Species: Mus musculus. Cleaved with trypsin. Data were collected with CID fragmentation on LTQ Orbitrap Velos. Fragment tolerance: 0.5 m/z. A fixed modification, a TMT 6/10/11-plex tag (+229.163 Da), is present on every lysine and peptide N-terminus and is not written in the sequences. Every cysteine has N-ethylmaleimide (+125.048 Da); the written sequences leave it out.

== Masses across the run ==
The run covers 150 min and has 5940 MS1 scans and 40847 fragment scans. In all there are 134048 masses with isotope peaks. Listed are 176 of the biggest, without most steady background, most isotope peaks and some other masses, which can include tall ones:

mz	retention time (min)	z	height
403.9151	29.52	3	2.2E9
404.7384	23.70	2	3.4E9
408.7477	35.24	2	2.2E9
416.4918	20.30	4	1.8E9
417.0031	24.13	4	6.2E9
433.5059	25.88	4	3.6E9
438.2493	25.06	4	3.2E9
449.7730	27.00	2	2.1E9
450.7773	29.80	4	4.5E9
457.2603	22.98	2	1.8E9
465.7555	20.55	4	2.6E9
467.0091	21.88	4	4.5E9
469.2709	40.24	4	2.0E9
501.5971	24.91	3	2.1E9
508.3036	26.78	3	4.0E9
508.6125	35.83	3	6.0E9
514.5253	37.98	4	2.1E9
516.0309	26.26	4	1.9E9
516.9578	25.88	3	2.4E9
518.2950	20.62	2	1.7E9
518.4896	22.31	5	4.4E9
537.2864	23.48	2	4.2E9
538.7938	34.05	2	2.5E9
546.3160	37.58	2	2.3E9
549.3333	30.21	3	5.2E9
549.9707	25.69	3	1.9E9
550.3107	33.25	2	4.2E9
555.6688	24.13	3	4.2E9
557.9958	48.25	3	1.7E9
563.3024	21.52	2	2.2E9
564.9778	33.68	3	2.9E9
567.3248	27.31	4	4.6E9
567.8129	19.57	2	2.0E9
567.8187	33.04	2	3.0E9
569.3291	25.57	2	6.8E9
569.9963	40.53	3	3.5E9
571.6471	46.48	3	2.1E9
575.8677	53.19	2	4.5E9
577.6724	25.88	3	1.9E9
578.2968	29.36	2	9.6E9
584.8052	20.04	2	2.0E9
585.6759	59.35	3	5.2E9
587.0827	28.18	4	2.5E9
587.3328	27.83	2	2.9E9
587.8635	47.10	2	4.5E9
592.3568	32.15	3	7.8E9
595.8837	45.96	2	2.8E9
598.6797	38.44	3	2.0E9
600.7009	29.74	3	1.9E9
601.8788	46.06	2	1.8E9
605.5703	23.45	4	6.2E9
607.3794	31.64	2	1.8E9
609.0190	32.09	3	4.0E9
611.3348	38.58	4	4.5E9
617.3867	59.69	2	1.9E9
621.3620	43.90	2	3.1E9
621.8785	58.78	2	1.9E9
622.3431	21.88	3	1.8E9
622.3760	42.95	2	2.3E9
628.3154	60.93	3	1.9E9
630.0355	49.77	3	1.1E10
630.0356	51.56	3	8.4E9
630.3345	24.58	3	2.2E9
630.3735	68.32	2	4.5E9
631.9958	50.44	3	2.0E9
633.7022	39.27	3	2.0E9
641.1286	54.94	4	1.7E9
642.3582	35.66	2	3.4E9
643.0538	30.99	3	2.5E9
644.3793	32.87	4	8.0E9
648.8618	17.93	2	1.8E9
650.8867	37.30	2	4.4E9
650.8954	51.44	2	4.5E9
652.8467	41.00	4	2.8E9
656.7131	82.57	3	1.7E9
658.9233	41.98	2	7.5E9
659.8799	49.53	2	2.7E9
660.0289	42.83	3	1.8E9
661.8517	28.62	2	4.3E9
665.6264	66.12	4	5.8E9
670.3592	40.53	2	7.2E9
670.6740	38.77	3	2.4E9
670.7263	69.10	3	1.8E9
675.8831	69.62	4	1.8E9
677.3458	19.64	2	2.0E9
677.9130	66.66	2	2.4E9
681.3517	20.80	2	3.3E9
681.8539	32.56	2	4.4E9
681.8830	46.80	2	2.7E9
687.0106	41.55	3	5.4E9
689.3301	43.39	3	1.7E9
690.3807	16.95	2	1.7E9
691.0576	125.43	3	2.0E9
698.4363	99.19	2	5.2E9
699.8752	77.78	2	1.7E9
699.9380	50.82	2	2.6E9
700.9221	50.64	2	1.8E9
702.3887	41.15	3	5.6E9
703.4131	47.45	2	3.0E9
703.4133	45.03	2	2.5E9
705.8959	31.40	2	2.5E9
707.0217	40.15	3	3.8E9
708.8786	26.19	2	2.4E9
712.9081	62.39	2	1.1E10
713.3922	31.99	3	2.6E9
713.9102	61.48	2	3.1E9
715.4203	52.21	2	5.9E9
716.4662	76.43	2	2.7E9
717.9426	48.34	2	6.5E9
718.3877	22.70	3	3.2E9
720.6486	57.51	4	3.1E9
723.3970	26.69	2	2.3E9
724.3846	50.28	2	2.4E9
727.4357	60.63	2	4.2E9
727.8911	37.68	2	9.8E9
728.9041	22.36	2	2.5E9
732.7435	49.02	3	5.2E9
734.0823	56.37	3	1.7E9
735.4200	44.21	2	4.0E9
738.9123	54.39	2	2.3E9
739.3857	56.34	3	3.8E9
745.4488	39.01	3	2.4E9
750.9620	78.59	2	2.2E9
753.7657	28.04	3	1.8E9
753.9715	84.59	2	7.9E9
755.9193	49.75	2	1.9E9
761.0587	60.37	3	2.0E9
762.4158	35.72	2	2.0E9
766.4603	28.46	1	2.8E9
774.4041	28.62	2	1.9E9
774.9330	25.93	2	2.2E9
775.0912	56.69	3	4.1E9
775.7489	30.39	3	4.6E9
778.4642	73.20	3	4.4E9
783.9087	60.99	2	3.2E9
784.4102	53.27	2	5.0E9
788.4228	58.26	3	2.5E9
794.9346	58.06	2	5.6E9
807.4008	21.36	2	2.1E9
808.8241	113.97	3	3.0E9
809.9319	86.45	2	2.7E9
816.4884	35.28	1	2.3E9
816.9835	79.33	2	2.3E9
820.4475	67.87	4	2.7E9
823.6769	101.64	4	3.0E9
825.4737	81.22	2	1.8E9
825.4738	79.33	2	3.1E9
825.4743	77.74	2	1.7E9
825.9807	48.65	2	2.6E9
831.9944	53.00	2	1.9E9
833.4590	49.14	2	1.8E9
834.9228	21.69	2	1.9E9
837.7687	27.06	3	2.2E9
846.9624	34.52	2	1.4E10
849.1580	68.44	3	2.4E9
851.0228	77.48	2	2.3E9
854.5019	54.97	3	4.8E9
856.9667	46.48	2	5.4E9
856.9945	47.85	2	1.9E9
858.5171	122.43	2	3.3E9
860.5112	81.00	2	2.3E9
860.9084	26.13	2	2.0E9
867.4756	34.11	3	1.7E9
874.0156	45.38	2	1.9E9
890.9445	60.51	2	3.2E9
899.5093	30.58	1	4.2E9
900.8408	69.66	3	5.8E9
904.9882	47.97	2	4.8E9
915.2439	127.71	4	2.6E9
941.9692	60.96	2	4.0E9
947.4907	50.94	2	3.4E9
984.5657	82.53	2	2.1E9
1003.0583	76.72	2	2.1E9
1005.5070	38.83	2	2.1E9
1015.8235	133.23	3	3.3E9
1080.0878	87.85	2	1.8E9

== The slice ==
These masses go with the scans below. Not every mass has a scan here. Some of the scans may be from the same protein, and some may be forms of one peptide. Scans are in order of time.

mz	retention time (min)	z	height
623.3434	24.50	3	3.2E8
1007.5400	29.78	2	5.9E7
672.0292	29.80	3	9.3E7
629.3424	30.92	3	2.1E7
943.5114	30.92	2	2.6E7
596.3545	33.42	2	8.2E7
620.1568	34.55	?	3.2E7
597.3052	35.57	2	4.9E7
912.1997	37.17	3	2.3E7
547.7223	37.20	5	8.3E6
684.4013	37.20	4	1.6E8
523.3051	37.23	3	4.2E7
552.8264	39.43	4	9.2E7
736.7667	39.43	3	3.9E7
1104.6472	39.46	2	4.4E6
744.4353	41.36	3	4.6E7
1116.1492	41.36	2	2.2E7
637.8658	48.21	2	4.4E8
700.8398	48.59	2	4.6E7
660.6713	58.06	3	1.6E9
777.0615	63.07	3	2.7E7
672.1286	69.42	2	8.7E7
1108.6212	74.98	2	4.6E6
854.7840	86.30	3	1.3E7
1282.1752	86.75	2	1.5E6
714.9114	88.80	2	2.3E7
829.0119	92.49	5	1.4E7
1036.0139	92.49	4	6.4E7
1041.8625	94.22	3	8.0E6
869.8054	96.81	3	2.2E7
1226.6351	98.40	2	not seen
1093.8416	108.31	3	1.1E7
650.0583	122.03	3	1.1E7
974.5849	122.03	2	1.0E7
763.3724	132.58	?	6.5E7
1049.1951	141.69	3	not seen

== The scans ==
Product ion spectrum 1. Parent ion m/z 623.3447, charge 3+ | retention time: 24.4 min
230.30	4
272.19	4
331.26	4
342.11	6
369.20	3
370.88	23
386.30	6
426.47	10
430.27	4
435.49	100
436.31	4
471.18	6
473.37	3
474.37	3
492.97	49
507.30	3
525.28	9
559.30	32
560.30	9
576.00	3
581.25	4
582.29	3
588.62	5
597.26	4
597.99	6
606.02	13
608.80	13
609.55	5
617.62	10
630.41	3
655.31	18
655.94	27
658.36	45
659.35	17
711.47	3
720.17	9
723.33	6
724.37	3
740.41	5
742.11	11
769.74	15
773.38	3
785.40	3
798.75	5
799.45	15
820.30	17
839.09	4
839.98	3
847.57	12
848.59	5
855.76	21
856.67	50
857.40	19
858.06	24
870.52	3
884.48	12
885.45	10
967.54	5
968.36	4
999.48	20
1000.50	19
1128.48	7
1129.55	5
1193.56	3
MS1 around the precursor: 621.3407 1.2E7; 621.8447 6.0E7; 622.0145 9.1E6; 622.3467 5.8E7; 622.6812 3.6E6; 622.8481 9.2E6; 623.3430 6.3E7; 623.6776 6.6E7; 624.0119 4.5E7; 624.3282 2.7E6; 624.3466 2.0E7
What each peak is: 272.19: y2 | 386.30: y3 | 740.41: y6 | 370.88: y6++ | 435.49: y7++ | 492.97: y8++ | 606.02: y10++ | 720.17: y12++ | 769.74: y13++ | 331.26: b1 | 430.27: b2 | 559.30: b3 | 658.36: b4 | 884.48: b6 | 999.48: b7 | 1128.48: b8 | 742.11: b11++ | 847.57: b13++ | 369.20: y3-NH3 | 525.28: y4-NH3 | 426.47: y7-H2O++ | 617.62: p-H2O+++ | 560.30: b3 iso1 | 659.35: b4 iso1 | 1129.55: b8 iso1
Suggested sequence: TVEVPEDEVVRNPR
Probability correct: 99%

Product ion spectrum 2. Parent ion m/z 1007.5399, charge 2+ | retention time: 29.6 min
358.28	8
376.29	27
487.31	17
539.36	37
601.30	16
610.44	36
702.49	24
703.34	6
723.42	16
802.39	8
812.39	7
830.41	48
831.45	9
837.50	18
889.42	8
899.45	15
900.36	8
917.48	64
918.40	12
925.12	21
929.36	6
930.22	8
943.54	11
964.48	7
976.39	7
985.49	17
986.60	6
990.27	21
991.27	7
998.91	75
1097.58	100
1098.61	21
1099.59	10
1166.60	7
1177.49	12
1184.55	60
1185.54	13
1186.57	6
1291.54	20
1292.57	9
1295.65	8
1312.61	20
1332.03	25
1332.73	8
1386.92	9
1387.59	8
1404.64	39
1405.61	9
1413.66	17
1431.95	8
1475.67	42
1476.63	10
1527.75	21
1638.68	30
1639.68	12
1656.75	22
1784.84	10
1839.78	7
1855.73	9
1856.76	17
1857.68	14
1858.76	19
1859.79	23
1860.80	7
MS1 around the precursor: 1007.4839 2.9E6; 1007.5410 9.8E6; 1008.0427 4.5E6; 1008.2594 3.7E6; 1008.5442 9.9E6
What each peak is: 376.29: y1 | 539.36: y2 | 610.44: y3 | 723.42: y4 | 837.50: y5 | 1097.58: y7 | 1184.55: y8 | 1312.61: y9 | 1413.66: y10 | 1527.75: y11 | 1656.75: y12 | 487.31: b2 | 601.30: b3 | 702.49: b4 | 830.41: b5 | 917.48: b6 | 1177.49: b8 | 1291.54: b9 | 1404.64: b10 | 1475.67: b11 | 1638.68: b12 | 1166.60: y8-H2O | 1295.65: y9-NH3 | 812.39: b5-H2O | 899.45: b6-H2O | 1387.59: b10-NH3 | 802.39: a5 | 889.42: a6 | 998.91: p-H2O++ | 703.34: b4 iso1 | 831.45: b5 iso1 | 918.40: b6 iso1 | 1098.61: y7 iso1 | 1185.54: y8 iso1 | 1292.57: b9 iso1 | 1405.61: b10 iso1 | 1476.63: b11 iso1 | 1639.68: b12 iso1
Suggested sequence: QENTQSPYNLAYK
Probability correct: 99%

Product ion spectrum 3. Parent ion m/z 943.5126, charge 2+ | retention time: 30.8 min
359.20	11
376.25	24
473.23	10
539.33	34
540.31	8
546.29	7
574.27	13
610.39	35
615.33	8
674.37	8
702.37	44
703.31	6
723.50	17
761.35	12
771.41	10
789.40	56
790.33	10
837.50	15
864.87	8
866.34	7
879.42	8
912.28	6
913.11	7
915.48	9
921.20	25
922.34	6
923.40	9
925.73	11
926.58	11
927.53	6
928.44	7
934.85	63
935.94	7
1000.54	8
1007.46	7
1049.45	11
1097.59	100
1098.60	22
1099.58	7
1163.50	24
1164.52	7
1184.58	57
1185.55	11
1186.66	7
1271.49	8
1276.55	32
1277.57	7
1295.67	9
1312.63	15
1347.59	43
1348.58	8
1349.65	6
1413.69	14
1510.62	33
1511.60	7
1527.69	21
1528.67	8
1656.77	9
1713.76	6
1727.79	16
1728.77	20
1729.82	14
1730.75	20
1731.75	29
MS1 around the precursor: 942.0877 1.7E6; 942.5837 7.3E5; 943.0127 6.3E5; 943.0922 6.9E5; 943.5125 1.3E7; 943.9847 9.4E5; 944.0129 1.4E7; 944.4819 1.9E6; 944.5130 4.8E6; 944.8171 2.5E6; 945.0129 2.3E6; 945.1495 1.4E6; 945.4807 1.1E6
Against scan 2, this peptide measures about 128.05 Da lighter. The peaks in common include scan 2's y3, y4, y5, y7, y8, y9, y10 and y11. Shifted by that mass: that scan's b2 to 359.20 (b1 here), b3 to 473.23 (b2 here), b4 to 574.27 (b3 here), b5 to 702.37 (b4 here), b6 to 789.40 (b5 here).
What each peak is: 376.25: y1 | 539.33: y2 | 610.39: y3 | 723.50: y4 | 837.50: y5 | 1000.54: y6 | 1097.59: y7 | 1184.58: y8 | 1312.63: y9 | 1413.69: y10 | 1527.69: y11 | 359.20: b1 | 473.23: b2 | 574.27: b3 | 702.37: b4 | 789.40: b5 | 1049.45: b7 | 1163.50: b8 | 1276.55: b9 | 1347.59: b10 | 1510.62: b11 | 1295.67: y9-NH3 | 771.41: b5-H2O | 546.29: a3 | 674.37: a4 | 761.35: a5 | 934.85: p-H2O++ | 540.31: y2 iso1 | 703.31: b4 iso1 | 790.33: b5 iso1 | 1098.60: y7 iso1 | 1164.52: b8 iso1 | 1185.55: y8 iso1 | 1277.57: b9 iso1 | 1348.58: b10 iso1 | 1511.60: b11 iso1 | 1528.67: y11 iso1
Suggested sequence: ENTQSPYNLAYK
Probability correct: 99%

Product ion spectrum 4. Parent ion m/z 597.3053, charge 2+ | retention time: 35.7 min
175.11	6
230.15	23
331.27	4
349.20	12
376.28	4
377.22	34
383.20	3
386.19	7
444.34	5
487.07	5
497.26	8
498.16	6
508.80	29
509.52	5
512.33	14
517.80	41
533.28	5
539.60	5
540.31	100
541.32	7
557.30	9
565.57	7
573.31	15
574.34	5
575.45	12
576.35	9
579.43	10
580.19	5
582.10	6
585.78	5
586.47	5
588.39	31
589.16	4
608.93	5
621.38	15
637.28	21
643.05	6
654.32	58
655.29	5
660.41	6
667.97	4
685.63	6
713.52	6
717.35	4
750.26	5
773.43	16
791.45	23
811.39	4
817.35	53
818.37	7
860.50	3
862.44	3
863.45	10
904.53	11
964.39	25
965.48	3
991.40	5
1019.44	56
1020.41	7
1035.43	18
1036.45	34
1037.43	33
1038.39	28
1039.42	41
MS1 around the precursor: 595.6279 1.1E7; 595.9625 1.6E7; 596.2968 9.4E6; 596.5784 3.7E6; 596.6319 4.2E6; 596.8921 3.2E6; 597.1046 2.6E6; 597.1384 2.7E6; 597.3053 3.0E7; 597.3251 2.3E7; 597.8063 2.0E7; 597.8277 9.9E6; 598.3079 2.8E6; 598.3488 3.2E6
What each peak is: 175.11: y1 | 557.30: y4 | 654.32: y5 | 817.35: y6 | 377.22: b1 | 540.31: b2 | 791.45: b5 | 1019.44: b6 | 386.19: y2-NH3 | 773.43: b5-H2O | 349.20: a1 | 512.33: a2 | 637.28: b3 or y5-NH3 | 588.39: p-H2O++ | 541.32: b2 iso1 | 655.29: y5 iso1 | 818.37: y6 iso1 | 1020.41: b6 iso1
Suggested sequence: FYPPGCR
Probability correct: 95%

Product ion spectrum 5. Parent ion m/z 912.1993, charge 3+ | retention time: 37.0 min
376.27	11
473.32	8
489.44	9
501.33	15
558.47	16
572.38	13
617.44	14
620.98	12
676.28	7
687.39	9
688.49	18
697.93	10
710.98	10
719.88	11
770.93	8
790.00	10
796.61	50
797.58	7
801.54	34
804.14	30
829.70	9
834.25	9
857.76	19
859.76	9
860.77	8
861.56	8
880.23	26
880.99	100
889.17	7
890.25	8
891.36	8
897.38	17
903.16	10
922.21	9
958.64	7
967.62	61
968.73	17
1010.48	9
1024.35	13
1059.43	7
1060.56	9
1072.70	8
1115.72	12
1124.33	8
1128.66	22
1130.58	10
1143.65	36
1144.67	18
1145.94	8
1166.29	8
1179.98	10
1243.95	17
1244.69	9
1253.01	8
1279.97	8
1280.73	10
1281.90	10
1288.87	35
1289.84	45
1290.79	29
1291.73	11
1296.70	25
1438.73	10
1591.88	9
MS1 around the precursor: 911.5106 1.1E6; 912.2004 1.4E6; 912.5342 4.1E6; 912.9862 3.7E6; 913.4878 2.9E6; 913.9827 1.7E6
What each peak is: 376.27: y1 | 489.44: y2 | 617.44: y3 | 688.49: y4 | 801.54: y5 | 1128.66: y8 | 1296.70: y10 | 1591.88: y13 | 796.61: y13++ | 501.33: b4++ | 1072.70: b5 | 1143.65: b6 | 572.38: b6++ | 620.98: b7++ | 1438.73: b9 | 719.88: b9++ | 804.14: b11++ | 967.62: b14++ | 1024.35: b15++ | 1059.43: b16++ | 958.64: b14-H2O++ | 1115.72: a6 | 710.98: b9-H2O++ or y18-H2O+++ | 1144.67: b6 iso1
Suggested sequence: KREEAAPPTPAPDDLAQLK
Probability correct: 99%

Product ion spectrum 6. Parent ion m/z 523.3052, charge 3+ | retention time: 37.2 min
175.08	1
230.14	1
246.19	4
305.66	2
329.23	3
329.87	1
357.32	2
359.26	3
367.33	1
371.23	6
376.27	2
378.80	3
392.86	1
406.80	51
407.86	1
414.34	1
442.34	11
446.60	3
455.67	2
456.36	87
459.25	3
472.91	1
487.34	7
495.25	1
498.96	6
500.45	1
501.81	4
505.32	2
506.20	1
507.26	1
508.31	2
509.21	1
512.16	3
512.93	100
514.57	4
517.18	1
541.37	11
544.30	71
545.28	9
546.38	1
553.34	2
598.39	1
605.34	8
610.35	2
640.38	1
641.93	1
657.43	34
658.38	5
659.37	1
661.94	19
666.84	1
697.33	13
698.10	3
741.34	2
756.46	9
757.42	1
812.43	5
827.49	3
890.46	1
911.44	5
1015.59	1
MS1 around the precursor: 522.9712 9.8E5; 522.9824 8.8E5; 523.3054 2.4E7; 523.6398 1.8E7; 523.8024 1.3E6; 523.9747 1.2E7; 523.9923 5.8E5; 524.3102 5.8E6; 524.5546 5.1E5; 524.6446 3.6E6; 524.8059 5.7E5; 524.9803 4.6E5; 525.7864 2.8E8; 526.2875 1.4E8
What each peak is: 246.19: y2 | 359.26: y3 | 487.34: y4 | 544.30: y5 | 657.43: y6 | 329.23: y6++ | 756.46: y7 | 378.80: y7++ | 827.49: y8 | 1015.59: y10 | 305.66: b4++ | 741.34: b5 | 371.23: b5++ | 812.43: b6 | 406.80: b6++ | 911.44: b7 | 456.36: b7++ | 512.93: b8++ | 541.37: b9++ | 605.34: b10++ | 661.94: b11++ | 697.33: b12++ | 545.28: y5 iso1 | 658.38: y6 iso1 | 757.42: y7 iso1
Suggested sequence: HSVGMAVLGQIAR
Probability correct: 99%

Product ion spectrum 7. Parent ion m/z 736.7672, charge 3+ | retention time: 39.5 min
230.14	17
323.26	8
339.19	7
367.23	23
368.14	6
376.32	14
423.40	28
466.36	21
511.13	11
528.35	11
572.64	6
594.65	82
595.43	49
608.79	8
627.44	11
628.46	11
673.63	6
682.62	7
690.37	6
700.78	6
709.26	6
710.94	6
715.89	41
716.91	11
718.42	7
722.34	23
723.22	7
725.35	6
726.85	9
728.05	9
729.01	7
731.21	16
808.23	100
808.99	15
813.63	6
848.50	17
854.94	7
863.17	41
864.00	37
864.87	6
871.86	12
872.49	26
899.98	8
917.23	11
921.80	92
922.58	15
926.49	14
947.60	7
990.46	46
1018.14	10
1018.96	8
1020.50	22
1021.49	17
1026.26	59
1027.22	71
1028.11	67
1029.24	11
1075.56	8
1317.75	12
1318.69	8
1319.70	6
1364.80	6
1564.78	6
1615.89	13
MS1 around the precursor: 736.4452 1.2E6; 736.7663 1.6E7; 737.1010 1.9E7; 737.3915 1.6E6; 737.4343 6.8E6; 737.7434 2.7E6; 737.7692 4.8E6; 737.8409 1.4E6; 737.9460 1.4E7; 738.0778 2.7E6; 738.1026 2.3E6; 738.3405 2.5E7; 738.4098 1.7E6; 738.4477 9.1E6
What each peak is: 376.32: y1 | 323.26: y3++ | 423.40: y5++ | 1075.56: y7 | 594.65: y8++ | 808.23: y12++ | 872.49: y13++ | 921.80: y14++ | 367.23: b1 | 466.36: b2 | 1020.50: b7 | 511.13: b7++ | 682.62: b10++ | 917.23: b14++ | 627.44: y3-H2O | 863.17: y13-H2O++ | 339.19: a1 | 368.14: b1 iso1 | 1021.49: b7 iso1
Suggested sequence: HVQPTLDLTEAELRK
Probability correct: 99%

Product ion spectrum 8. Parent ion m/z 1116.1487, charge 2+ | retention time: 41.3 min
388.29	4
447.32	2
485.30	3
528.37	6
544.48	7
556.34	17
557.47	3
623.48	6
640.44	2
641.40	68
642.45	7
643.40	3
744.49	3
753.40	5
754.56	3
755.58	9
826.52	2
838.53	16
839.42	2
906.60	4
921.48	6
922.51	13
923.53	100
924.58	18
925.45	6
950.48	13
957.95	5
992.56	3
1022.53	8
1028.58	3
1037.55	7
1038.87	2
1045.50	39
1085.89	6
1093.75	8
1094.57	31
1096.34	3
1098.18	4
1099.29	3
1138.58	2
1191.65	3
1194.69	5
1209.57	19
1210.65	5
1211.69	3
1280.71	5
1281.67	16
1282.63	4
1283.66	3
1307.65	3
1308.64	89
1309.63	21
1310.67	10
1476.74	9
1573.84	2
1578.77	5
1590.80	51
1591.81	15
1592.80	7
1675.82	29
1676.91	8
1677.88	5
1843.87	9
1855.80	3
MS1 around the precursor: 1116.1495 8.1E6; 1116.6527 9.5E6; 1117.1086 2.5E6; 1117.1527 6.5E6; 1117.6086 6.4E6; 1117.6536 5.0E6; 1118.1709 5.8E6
What each peak is: 447.32: y2 | 544.48: y3 | 641.40: y4 | 755.58: y5 | 826.52: y6 | 923.53: y7 | 1022.53: y8 | 1093.75: y9 | 1194.69: y10 | 1281.67: y11 | 1578.77: y14 | 1675.82: y15 | 838.53: y15++ | 1843.87: y17 | 957.95: y18++ | 388.29: b2 | 485.30: b3 | 556.34: b4 | 950.48: b8 | 1037.55: b9 | 1138.58: b10 | 1209.57: b11 | 1308.64: b12 | 1476.74: b14 | 1590.80: b15 | 1191.65: b11-H2O | 1573.84: b15-NH3 | 528.37: a4 | 1280.71: a12 | 922.51: a8 or y17++ | 557.47: b4 iso1 | 642.45: y4 iso1 | 924.58: y7 iso1 | 1210.65: b11 iso1 | 1282.63: y11 iso1 | 1309.63: b12 iso1 | 1591.81: b15 iso1 | 1676.91: y15 iso1
Suggested sequence: SAPAPPTVSTAVPANPPAK
Probability correct: 99%

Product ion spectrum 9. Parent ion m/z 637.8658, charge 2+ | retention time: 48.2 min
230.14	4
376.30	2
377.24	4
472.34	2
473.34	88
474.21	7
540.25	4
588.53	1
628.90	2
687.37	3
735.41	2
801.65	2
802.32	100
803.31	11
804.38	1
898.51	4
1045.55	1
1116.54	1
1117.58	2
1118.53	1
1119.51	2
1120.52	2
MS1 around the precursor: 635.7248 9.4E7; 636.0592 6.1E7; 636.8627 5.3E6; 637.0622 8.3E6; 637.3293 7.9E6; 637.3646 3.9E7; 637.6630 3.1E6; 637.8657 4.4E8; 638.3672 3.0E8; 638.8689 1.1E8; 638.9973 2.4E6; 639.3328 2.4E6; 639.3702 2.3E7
What each peak is: 376.30: y1 | 473.34: y2 | 687.37: b5 | 898.51: b7 | 540.25: b4-H2O
Suggested sequence: PSGSENPK picked at isotope +1
Probability correct: 55%

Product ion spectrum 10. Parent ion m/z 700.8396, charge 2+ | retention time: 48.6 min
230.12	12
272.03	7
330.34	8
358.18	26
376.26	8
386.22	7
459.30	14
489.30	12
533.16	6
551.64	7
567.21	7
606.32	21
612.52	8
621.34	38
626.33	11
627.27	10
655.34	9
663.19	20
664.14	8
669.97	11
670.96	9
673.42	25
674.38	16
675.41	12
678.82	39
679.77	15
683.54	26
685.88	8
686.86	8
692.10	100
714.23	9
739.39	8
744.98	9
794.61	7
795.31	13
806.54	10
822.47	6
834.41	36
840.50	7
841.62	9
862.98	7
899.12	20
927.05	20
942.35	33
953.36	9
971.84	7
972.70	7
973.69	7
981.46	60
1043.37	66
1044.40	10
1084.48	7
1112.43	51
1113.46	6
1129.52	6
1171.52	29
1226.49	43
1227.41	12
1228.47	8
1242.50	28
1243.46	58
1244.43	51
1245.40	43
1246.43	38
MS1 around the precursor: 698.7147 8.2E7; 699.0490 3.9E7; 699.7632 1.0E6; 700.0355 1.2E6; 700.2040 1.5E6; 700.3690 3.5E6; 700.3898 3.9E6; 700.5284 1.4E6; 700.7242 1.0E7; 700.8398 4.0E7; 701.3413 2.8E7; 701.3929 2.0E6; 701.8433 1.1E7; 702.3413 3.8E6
What each peak is: 567.21: y4 | 795.31: y5 | 942.35: y6 | 1043.37: y7 | 358.18: b1 | 459.30: b2 | 606.32: b3 | 834.41: b4 | 981.46: b5 | 1112.43: b6 | 1226.49: b7 | 272.03: y2-NH3 | 330.34: a1 | 1084.48: a6 | 692.10: p-H2O++ | 1044.40: y7 iso1 | 1113.46: b6 iso1 | 1227.41: b7 iso1
Suggested sequence: QTFCFMNR
Probability correct: 99%

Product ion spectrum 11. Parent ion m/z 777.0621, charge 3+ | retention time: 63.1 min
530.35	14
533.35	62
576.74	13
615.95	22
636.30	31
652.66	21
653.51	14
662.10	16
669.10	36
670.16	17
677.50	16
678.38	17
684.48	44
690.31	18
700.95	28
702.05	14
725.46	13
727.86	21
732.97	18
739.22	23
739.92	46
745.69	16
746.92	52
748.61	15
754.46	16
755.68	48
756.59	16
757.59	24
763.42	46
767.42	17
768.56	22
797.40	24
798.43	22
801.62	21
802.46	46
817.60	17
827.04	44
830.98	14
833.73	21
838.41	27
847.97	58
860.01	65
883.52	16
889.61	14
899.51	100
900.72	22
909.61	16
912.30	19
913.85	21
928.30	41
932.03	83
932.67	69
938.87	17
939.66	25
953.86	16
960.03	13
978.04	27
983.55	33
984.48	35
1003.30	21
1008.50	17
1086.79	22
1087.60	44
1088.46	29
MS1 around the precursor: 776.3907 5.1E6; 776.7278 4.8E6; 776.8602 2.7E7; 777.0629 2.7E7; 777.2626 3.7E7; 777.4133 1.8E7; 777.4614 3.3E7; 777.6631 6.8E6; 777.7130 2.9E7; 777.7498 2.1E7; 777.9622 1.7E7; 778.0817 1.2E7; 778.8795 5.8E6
What each peak is: none made
Suggested sequence: unidentified

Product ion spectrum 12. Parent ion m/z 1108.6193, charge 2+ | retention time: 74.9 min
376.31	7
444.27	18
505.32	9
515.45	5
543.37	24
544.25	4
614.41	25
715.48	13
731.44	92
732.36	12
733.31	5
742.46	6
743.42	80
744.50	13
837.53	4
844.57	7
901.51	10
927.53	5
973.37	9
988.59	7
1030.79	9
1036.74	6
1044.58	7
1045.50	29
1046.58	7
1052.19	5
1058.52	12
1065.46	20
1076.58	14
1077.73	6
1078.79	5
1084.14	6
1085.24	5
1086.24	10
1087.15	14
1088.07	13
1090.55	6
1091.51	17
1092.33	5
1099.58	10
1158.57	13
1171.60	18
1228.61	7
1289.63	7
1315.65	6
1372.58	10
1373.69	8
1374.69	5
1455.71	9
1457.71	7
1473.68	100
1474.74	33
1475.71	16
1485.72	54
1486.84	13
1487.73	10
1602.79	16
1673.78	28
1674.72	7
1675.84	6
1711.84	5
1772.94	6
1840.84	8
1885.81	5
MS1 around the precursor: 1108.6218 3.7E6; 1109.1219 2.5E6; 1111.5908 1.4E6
What each peak is: 376.31: y1 | 505.32: y2 | 731.44: y4 | 844.57: y5 | 901.51: y6 | 988.59: y7 | 1045.50: y8 | 1158.57: y9 | 1289.63: y10 | 1473.68: y12 | 1602.79: y13 | 1673.78: y14 | 837.53: y14++ | 1772.94: y15 | 444.27: b2 | 543.37: b3 | 614.41: b4 | 743.42: b5 | 927.53: b7 | 1058.52: b8 | 1171.60: b9 | 1228.61: b10 | 1315.65: b11 | 1372.58: b12 | 1485.72: b13 | 1711.84: b15 | 1840.84: b16 | 1455.71: y12-H2O | 515.45: a3 | 715.48: a5 | 1457.71: a13 | 1099.58: p-H2O++ | 544.25: b3 iso1 | 732.36: y4 iso1 | 744.50: b5 iso1 | 1046.58: y8 iso1 | 1373.69: b12 iso1 | 1474.74: y12 iso1 | 1486.84: b13 iso1 | 1674.72: y14 iso1
Suggested sequence: TLVAEPSMLGSGIPEEK
Probability correct: 99%

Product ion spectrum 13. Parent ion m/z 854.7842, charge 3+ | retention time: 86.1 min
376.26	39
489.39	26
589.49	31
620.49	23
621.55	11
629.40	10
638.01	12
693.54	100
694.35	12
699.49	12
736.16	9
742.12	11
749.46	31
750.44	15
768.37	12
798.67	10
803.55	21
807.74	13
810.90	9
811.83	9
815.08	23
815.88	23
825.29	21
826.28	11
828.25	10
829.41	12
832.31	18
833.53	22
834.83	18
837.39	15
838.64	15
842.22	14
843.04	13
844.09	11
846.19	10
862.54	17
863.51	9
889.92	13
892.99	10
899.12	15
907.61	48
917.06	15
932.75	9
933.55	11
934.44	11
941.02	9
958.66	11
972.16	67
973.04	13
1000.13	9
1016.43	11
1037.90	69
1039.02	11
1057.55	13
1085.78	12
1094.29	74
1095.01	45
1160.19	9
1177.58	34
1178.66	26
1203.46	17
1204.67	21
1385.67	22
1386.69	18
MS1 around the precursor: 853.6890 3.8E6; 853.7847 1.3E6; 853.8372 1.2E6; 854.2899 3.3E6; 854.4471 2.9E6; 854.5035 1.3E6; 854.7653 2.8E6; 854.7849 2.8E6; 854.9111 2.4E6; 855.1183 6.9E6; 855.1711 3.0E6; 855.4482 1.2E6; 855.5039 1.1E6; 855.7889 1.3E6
What each peak is: 376.26: y1 | 489.39: y2 | 749.46: y4 | 862.54: y5 | 933.55: y6 | 1177.58: y8 | 589.49: y8++ | 629.40: b9++ | 1385.67: b10 | 693.54: b10++ | 742.12: b11++ | 907.61: b14++ | 972.16: b15++ | 1037.90: b16++ | 1094.29: b17++ | 620.49: y3 or b9-H2O++ | 750.44: y4 iso1 | 863.51: y5 iso1 | 1178.66: y8 iso1 | 1386.69: b10 iso1
Suggested sequence: HAAATFCSNQPFALEMIK
Probability correct: 99%

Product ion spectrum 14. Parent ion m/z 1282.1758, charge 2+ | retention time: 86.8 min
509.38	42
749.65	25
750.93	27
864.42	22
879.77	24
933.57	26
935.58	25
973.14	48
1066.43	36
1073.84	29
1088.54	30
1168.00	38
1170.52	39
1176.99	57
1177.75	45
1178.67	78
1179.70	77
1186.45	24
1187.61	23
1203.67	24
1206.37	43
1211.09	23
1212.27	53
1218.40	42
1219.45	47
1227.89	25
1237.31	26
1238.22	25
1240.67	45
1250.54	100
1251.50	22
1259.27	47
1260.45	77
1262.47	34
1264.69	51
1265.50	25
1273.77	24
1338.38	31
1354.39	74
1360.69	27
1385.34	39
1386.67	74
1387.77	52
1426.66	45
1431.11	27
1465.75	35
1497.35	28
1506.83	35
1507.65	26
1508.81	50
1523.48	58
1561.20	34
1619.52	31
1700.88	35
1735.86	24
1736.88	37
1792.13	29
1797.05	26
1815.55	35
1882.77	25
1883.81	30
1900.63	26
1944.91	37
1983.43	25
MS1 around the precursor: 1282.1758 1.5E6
What each peak is: 749.65: y4 | 933.57: y6 | 1506.83: y11 | 509.38: b3 | 1700.88: b13 | 1797.05: b14-NH3 | 1507.65: y11 iso1
Suggested sequence: HAAATFCSNQPFALEMIK picked at isotope +1
Probability correct: 70%

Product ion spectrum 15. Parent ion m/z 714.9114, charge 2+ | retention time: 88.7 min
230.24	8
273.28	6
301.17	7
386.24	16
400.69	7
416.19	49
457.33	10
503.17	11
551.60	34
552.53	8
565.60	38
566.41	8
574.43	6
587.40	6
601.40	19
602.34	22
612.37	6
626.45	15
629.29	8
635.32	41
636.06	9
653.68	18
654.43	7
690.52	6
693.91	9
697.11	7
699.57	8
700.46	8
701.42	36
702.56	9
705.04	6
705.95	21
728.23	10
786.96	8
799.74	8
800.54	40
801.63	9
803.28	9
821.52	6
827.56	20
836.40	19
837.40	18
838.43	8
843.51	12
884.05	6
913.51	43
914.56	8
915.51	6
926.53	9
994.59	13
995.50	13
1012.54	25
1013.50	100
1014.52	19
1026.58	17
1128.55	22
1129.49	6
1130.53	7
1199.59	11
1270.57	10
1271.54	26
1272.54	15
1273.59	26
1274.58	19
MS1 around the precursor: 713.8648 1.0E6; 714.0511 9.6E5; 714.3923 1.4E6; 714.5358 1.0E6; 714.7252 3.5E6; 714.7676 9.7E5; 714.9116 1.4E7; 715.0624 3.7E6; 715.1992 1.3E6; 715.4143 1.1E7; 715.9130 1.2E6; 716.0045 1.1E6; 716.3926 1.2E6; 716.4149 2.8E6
What each peak is: 629.29: y4 | 728.23: y5 | 827.56: y6 | 926.53: y7 | 1013.50: y8 | 1128.55: y9 | 301.17: b1 | 416.19: b2 | 503.17: b3 | 602.34: b4 | 701.42: b5 | 800.54: b6 | 913.51: b7 | 1026.58: b8 | 612.37: y4-NH3 | 273.28: a1 | 574.43: a4 | 705.95: p-H2O++ | 702.56: b5 iso1 | 801.63: b6 iso1 | 914.56: b7 iso1 | 1014.52: y8 iso1 | 1129.49: y9 iso1
Suggested sequence: ADSVVVLLCR
Probability correct: 99%

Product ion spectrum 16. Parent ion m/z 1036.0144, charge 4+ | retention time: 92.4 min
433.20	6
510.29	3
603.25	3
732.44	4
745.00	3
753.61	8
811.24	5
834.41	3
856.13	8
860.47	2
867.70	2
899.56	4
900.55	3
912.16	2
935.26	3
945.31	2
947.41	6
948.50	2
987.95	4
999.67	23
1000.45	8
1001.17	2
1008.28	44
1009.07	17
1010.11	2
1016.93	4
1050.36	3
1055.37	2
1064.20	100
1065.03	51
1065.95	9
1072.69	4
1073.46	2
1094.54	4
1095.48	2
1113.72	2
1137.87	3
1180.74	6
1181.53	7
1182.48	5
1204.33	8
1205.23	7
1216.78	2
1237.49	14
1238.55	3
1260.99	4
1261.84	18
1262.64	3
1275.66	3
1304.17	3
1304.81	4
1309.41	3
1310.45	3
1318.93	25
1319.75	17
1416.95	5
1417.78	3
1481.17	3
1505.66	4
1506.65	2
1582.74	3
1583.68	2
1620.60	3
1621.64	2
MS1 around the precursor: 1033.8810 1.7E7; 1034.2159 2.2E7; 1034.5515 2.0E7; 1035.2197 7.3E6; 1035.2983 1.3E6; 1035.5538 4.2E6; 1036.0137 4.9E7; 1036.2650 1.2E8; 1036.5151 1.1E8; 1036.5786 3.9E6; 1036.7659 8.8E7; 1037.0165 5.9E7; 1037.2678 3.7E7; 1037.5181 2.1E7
What each peak is: 433.20: y4 | 603.25: y6 | 732.44: y7 | 860.47: y8 | 947.41: y9 | 1094.54: y10 | 1181.53: y11 | 1505.66: y14 | 1008.28: y19++ | 1072.69: y20++ | 1582.74: b13 | 1064.20: b19++ | 1204.33: b22++ | 1318.93: b24++ | 1237.49: y36-H2O+++ | 948.50: y9 iso1 | 1095.48: y10 iso1 | 1182.48: y11 iso1 | 1506.65: y14 iso1 | 1583.68: b13 iso1
Suggested sequence: SPPNAGYLVMVSHGASAEEPPSLDPVQSFSQEAVNSGR
Probability correct: 99%

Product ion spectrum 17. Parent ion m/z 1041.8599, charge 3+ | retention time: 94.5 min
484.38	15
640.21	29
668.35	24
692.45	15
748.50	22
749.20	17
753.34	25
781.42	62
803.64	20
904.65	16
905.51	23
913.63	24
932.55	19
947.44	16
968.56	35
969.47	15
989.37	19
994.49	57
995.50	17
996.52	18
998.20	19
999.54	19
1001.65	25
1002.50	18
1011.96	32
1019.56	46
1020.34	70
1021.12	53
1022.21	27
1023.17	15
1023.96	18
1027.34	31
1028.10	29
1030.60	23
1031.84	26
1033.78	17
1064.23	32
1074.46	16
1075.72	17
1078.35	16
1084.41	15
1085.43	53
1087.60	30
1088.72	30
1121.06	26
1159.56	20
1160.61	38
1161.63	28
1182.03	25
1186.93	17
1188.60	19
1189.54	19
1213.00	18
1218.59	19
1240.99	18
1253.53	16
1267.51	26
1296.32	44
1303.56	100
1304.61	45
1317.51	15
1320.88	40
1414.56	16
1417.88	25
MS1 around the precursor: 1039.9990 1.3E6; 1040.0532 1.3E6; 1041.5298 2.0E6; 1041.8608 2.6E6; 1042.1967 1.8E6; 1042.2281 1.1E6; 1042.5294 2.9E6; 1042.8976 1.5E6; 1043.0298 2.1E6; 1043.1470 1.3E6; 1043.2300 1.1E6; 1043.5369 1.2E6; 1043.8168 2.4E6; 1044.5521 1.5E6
What each peak is: 1188.60: y12 | 1317.51: y13 | 1020.34: y19++ | 1084.41: b8 | 692.45: b11++ | 749.20: b12++ | 968.56: b15++ | 1218.59: b20++ | 1296.32: b22++ | 1417.88: b25++
Suggested sequence: MHPALSAFPSN[Deamidated]IFYEGSLQNGVTAADR
Probability correct: 20%
Other contenders: MHPALSAFPSNIFYEGSLQN[Deamidated]GVTAADR (confidence 10%); MHPALSAFPSNIFYEGSLQNGVTAADR picked at isotope +1 (confidence 5%)

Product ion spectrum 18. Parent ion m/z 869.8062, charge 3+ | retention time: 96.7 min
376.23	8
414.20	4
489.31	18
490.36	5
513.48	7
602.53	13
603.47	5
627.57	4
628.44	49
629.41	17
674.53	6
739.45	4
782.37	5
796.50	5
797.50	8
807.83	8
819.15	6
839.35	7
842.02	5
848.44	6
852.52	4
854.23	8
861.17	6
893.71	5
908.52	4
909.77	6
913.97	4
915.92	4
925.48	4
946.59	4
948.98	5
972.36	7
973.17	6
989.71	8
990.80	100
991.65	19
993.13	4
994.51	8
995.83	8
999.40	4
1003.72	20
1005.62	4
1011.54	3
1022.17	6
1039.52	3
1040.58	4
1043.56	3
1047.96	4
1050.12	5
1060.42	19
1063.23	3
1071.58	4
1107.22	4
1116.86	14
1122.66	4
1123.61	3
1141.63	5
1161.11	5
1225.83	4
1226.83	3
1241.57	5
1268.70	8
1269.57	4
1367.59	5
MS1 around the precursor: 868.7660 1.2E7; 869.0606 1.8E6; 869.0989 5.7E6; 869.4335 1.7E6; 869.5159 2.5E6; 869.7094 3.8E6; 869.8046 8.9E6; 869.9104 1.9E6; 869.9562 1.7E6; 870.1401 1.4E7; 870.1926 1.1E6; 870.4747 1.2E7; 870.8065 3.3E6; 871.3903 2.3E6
What each peak is: 376.23: y1 | 489.31: y2 | 602.53: y3 | 739.45: y4 | 796.50: y5 | 925.48: y6 | 1040.58: y7 | 1268.70: y8 | 990.80: y15++ | 414.20: b2 | 513.48: b3 | 628.44: b4 | 782.37: b6 | 994.51: b8 | 1141.63: b9 | 842.02: b13++ | 1003.72: b16++ | 1060.42: b17++ | 1116.86: b18++ | 490.36: y2 iso1 | 603.47: y3 iso1 | 629.41: b4 iso1 | 1269.57: y8 iso1
Suggested sequence: ALVDPGPDFVVCDEGHILK
Probability correct: 99%

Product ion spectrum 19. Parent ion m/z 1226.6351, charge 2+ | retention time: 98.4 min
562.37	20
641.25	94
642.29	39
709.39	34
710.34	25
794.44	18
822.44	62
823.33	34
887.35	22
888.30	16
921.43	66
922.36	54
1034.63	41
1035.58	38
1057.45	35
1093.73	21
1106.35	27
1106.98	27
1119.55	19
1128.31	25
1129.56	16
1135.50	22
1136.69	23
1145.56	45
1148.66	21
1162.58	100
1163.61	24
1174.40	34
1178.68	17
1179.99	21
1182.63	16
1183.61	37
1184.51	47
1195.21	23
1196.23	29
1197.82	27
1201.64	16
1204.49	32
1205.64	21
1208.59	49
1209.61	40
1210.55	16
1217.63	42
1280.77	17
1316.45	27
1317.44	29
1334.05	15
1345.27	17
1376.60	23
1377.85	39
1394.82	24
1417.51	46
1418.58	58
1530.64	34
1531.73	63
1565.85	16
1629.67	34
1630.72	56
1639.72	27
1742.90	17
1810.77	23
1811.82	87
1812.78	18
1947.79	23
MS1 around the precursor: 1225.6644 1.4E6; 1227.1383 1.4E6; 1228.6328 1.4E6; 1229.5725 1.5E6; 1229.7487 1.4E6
What each peak is: 641.25: y5 | 887.35: y7 | 1057.45: y9 | 1316.45: y12 | 1417.51: y13 | 1530.64: y14 | 1629.67: y15 | 1742.90: y16 | 562.37: b3 | 709.39: b4 | 822.44: b5 | 921.43: b6 | 1034.63: b7 | 1135.50: b8 | 1394.82: b11 | 794.44: a5 | 642.29: y5 iso1 | 823.33: b5 iso1 | 888.30: y7 iso1
Suggested sequence: QFGFIVLTTSAGIMDHEEAR picked at isotope +1
Probability correct: 98%

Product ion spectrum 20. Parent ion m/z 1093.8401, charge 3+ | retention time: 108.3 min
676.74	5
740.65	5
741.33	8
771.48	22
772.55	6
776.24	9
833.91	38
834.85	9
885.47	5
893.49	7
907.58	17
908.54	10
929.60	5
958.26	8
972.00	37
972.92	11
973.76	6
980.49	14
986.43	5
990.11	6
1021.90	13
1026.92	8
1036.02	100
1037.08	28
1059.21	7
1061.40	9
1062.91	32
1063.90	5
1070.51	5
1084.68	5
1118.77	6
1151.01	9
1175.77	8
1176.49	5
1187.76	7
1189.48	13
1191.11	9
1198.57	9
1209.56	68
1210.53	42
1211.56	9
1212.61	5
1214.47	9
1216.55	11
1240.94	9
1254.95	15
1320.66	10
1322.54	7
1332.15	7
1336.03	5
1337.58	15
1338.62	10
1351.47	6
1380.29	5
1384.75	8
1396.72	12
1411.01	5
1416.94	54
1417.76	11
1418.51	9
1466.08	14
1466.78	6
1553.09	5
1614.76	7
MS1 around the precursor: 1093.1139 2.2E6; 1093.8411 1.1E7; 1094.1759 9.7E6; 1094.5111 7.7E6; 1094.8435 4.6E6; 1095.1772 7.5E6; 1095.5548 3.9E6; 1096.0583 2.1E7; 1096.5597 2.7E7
What each peak is: 771.48: y7 | 1209.56: y10 | 1337.58: y11 | 1240.94: y20++ | 1411.01: y22++ | 929.60: b6 | 986.43: b7 | 1214.47: b8 | 1351.47: b9 | 776.24: b11++ | 833.91: b12++ | 907.58: b13++ | 972.00: b14++ | 1036.02: b15++ | 1084.68: b16++ | 1198.57: b17++ | 1254.95: b18++ | 1396.72: b21++ | 1553.09: b24++ | 1320.66: y11-NH3 | 1466.08: y24-H2O++ | 1026.92: b15-H2O++ | 1189.48: b17-H2O++ | 772.55: y7 iso1 | 1210.53: y10 iso1 | 1338.62: y11 iso1
Suggested sequence: TAGLCEGCHEADFEQPCLPADSLLR
Probability correct: 99%

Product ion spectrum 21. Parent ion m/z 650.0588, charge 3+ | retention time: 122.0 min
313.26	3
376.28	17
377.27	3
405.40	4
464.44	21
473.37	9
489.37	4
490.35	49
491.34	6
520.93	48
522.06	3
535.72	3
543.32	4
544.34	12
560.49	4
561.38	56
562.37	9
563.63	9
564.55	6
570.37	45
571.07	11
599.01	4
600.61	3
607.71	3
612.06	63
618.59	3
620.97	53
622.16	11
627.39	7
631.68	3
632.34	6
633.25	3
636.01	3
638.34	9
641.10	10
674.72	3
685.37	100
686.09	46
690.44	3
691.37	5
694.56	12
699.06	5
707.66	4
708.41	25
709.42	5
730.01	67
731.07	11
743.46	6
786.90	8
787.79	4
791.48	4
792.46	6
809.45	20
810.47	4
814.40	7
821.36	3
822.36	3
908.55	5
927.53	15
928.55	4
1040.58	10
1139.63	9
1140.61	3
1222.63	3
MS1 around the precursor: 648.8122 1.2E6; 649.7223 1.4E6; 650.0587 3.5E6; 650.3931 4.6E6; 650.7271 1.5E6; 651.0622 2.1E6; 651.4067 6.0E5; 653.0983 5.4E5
What each peak is: 376.28: y1 | 490.35: y2 | 561.38: y3 | 708.41: y4 | 809.45: y5 | 908.55: y6 | 814.40: b6 | 927.53: b7 | 464.44: b7++ | 1040.58: b8 | 520.93: b8++ | 1139.63: b9 | 570.37: b9++ | 620.97: b10++ | 694.56: b11++ | 730.01: b12++ | 786.90: b13++ | 473.37: y2-NH3 | 543.32: y3-H2O | 544.34: y3-NH3 | 690.44: y4-H2O | 691.37: y4-NH3 | 791.48: y5-H2O | 792.46: y5-NH3 | 612.06: b10-H2O++ | 685.37: b11-H2O++ | 377.27: y1 iso1 | 491.34: y2 iso1 | 562.37: y3 iso1 | 709.42: y4 iso1 | 810.47: y5 iso1 | 928.55: b7 iso1 | 1140.61: b9 iso1
Suggested sequence: AEVGDILLVTFANK
Probability correct: 99%

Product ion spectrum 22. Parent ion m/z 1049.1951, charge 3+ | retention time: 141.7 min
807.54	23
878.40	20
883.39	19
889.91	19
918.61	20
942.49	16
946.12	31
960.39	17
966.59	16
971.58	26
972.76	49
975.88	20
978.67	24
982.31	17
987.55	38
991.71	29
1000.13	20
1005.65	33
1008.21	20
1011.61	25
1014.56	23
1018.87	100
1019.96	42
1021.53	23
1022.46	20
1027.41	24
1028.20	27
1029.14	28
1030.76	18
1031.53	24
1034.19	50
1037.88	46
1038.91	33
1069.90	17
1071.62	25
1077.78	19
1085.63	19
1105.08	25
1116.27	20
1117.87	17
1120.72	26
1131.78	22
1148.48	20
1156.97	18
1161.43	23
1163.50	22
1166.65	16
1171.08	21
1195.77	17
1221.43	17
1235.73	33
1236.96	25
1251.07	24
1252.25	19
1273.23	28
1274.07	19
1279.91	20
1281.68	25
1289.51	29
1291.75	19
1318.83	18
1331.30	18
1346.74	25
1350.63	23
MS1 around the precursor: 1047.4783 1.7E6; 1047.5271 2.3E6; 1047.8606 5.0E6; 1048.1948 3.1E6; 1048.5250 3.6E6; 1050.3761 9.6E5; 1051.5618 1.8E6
What each peak is: none made
Suggested sequence: none found

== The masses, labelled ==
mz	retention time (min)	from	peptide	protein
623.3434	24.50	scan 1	TVEVPEDEVVRNPR	Mtdh
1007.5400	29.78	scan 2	QENTQSPYNLAYK	Atp6ap2
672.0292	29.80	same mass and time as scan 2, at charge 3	QENTQSPYNLAYK	Atp6ap2
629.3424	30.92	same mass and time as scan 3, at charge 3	ENTQSPYNLAYK	Atp6ap2
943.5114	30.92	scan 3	ENTQSPYNLAYK	Atp6ap2
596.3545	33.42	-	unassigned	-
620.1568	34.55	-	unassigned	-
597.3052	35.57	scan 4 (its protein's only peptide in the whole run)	FYPPGCR	Methig1 (rests on one peptide)
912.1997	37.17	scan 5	KREEAAPPTPAPDDLAQLK	Mtdh
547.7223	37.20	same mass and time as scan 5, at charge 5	KREEAAPPTPAPDDLAQLK	Mtdh
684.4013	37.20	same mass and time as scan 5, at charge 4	KREEAAPPTPAPDDLAQLK	Mtdh
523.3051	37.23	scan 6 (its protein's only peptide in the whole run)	HSVGMAVLGQIAR	Ptrh1 (rests on one peptide)
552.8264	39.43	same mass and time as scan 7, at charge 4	HVQPTLDLTEAELRK	Cspg4
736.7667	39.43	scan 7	HVQPTLDLTEAELRK	Cspg4
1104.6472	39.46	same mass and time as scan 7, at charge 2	HVQPTLDLTEAELRK	Cspg4
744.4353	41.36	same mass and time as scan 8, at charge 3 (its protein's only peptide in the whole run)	SAPAPPTVSTAVPANPPAK	Dmac1 (rests on one peptide)
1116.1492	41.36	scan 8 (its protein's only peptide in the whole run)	SAPAPPTVSTAVPANPPAK	Dmac1 (rests on one peptide)
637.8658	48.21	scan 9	PSGSENPK picked at isotope +1 (uncertain)	-
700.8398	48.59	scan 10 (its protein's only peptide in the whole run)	QTFCFMNR	Afap1 (rests on one peptide)
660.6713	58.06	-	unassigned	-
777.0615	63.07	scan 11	unassigned	-
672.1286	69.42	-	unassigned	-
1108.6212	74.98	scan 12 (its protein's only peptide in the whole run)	TLVAEPSMLGSGIPEEK	Tubgcp6 (rests on one peptide)
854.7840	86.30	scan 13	HAAATFCSNQPFALEMIK	Arhgef12
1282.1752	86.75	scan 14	HAAATFCSNQPFALEMIK picked at isotope +1 (uncertain)	Arhgef12, if the peptide is right
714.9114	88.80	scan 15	ADSVVVLLCR	Upf1
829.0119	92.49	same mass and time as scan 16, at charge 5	SPPNAGYLVMVSHGASAEEPPSLDPVQSFSQEAVNSGR	Cspg4
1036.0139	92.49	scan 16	SPPNAGYLVMVSHGASAEEPPSLDPVQSFSQEAVNSGR	Cspg4
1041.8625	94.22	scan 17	MHPALSAFPSN[Deamidated]IFYEGSLQNGVTAADR (only a guess)	Upf1, if the peptide is right
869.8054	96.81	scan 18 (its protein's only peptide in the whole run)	ALVDPGPDFVVCDEGHILK	Atrx (rests on one peptide)
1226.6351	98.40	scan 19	QFGFIVLTTSAGIMDHEEAR picked at isotope +1	Rps15a
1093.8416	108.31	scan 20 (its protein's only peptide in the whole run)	TAGLCEGCHEADFEQPCLPADSLLR	Usp10 (rests on one peptide)
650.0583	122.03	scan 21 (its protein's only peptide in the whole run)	AEVGDILLVTFANK	Hephl1 (rests on one peptide)
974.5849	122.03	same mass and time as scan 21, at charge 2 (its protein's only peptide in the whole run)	AEVGDILLVTFANK	Hephl1 (rests on one peptide)
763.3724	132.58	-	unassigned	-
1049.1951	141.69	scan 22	unassigned	-

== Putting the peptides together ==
- Scans 1 and 5: 2 peptides of Protein LYRIC (Mtdh, Q80WJ7). These scans cover residues 88-106 and 131-144 of its 579 residues.
- Scans 2 and 3: 2 peptides of Renin receptor (Atp6ap2, Q9CYN9). These scans cover residues 286-298 of its 350 residues.
- Scans 7 and 16: 2 peptides of Chondroitin sulfate proteoglycan 4 (Cspg4, Q8VHY0). These scans cover residues 452-466 and 1285-1322 of its 2327 residues.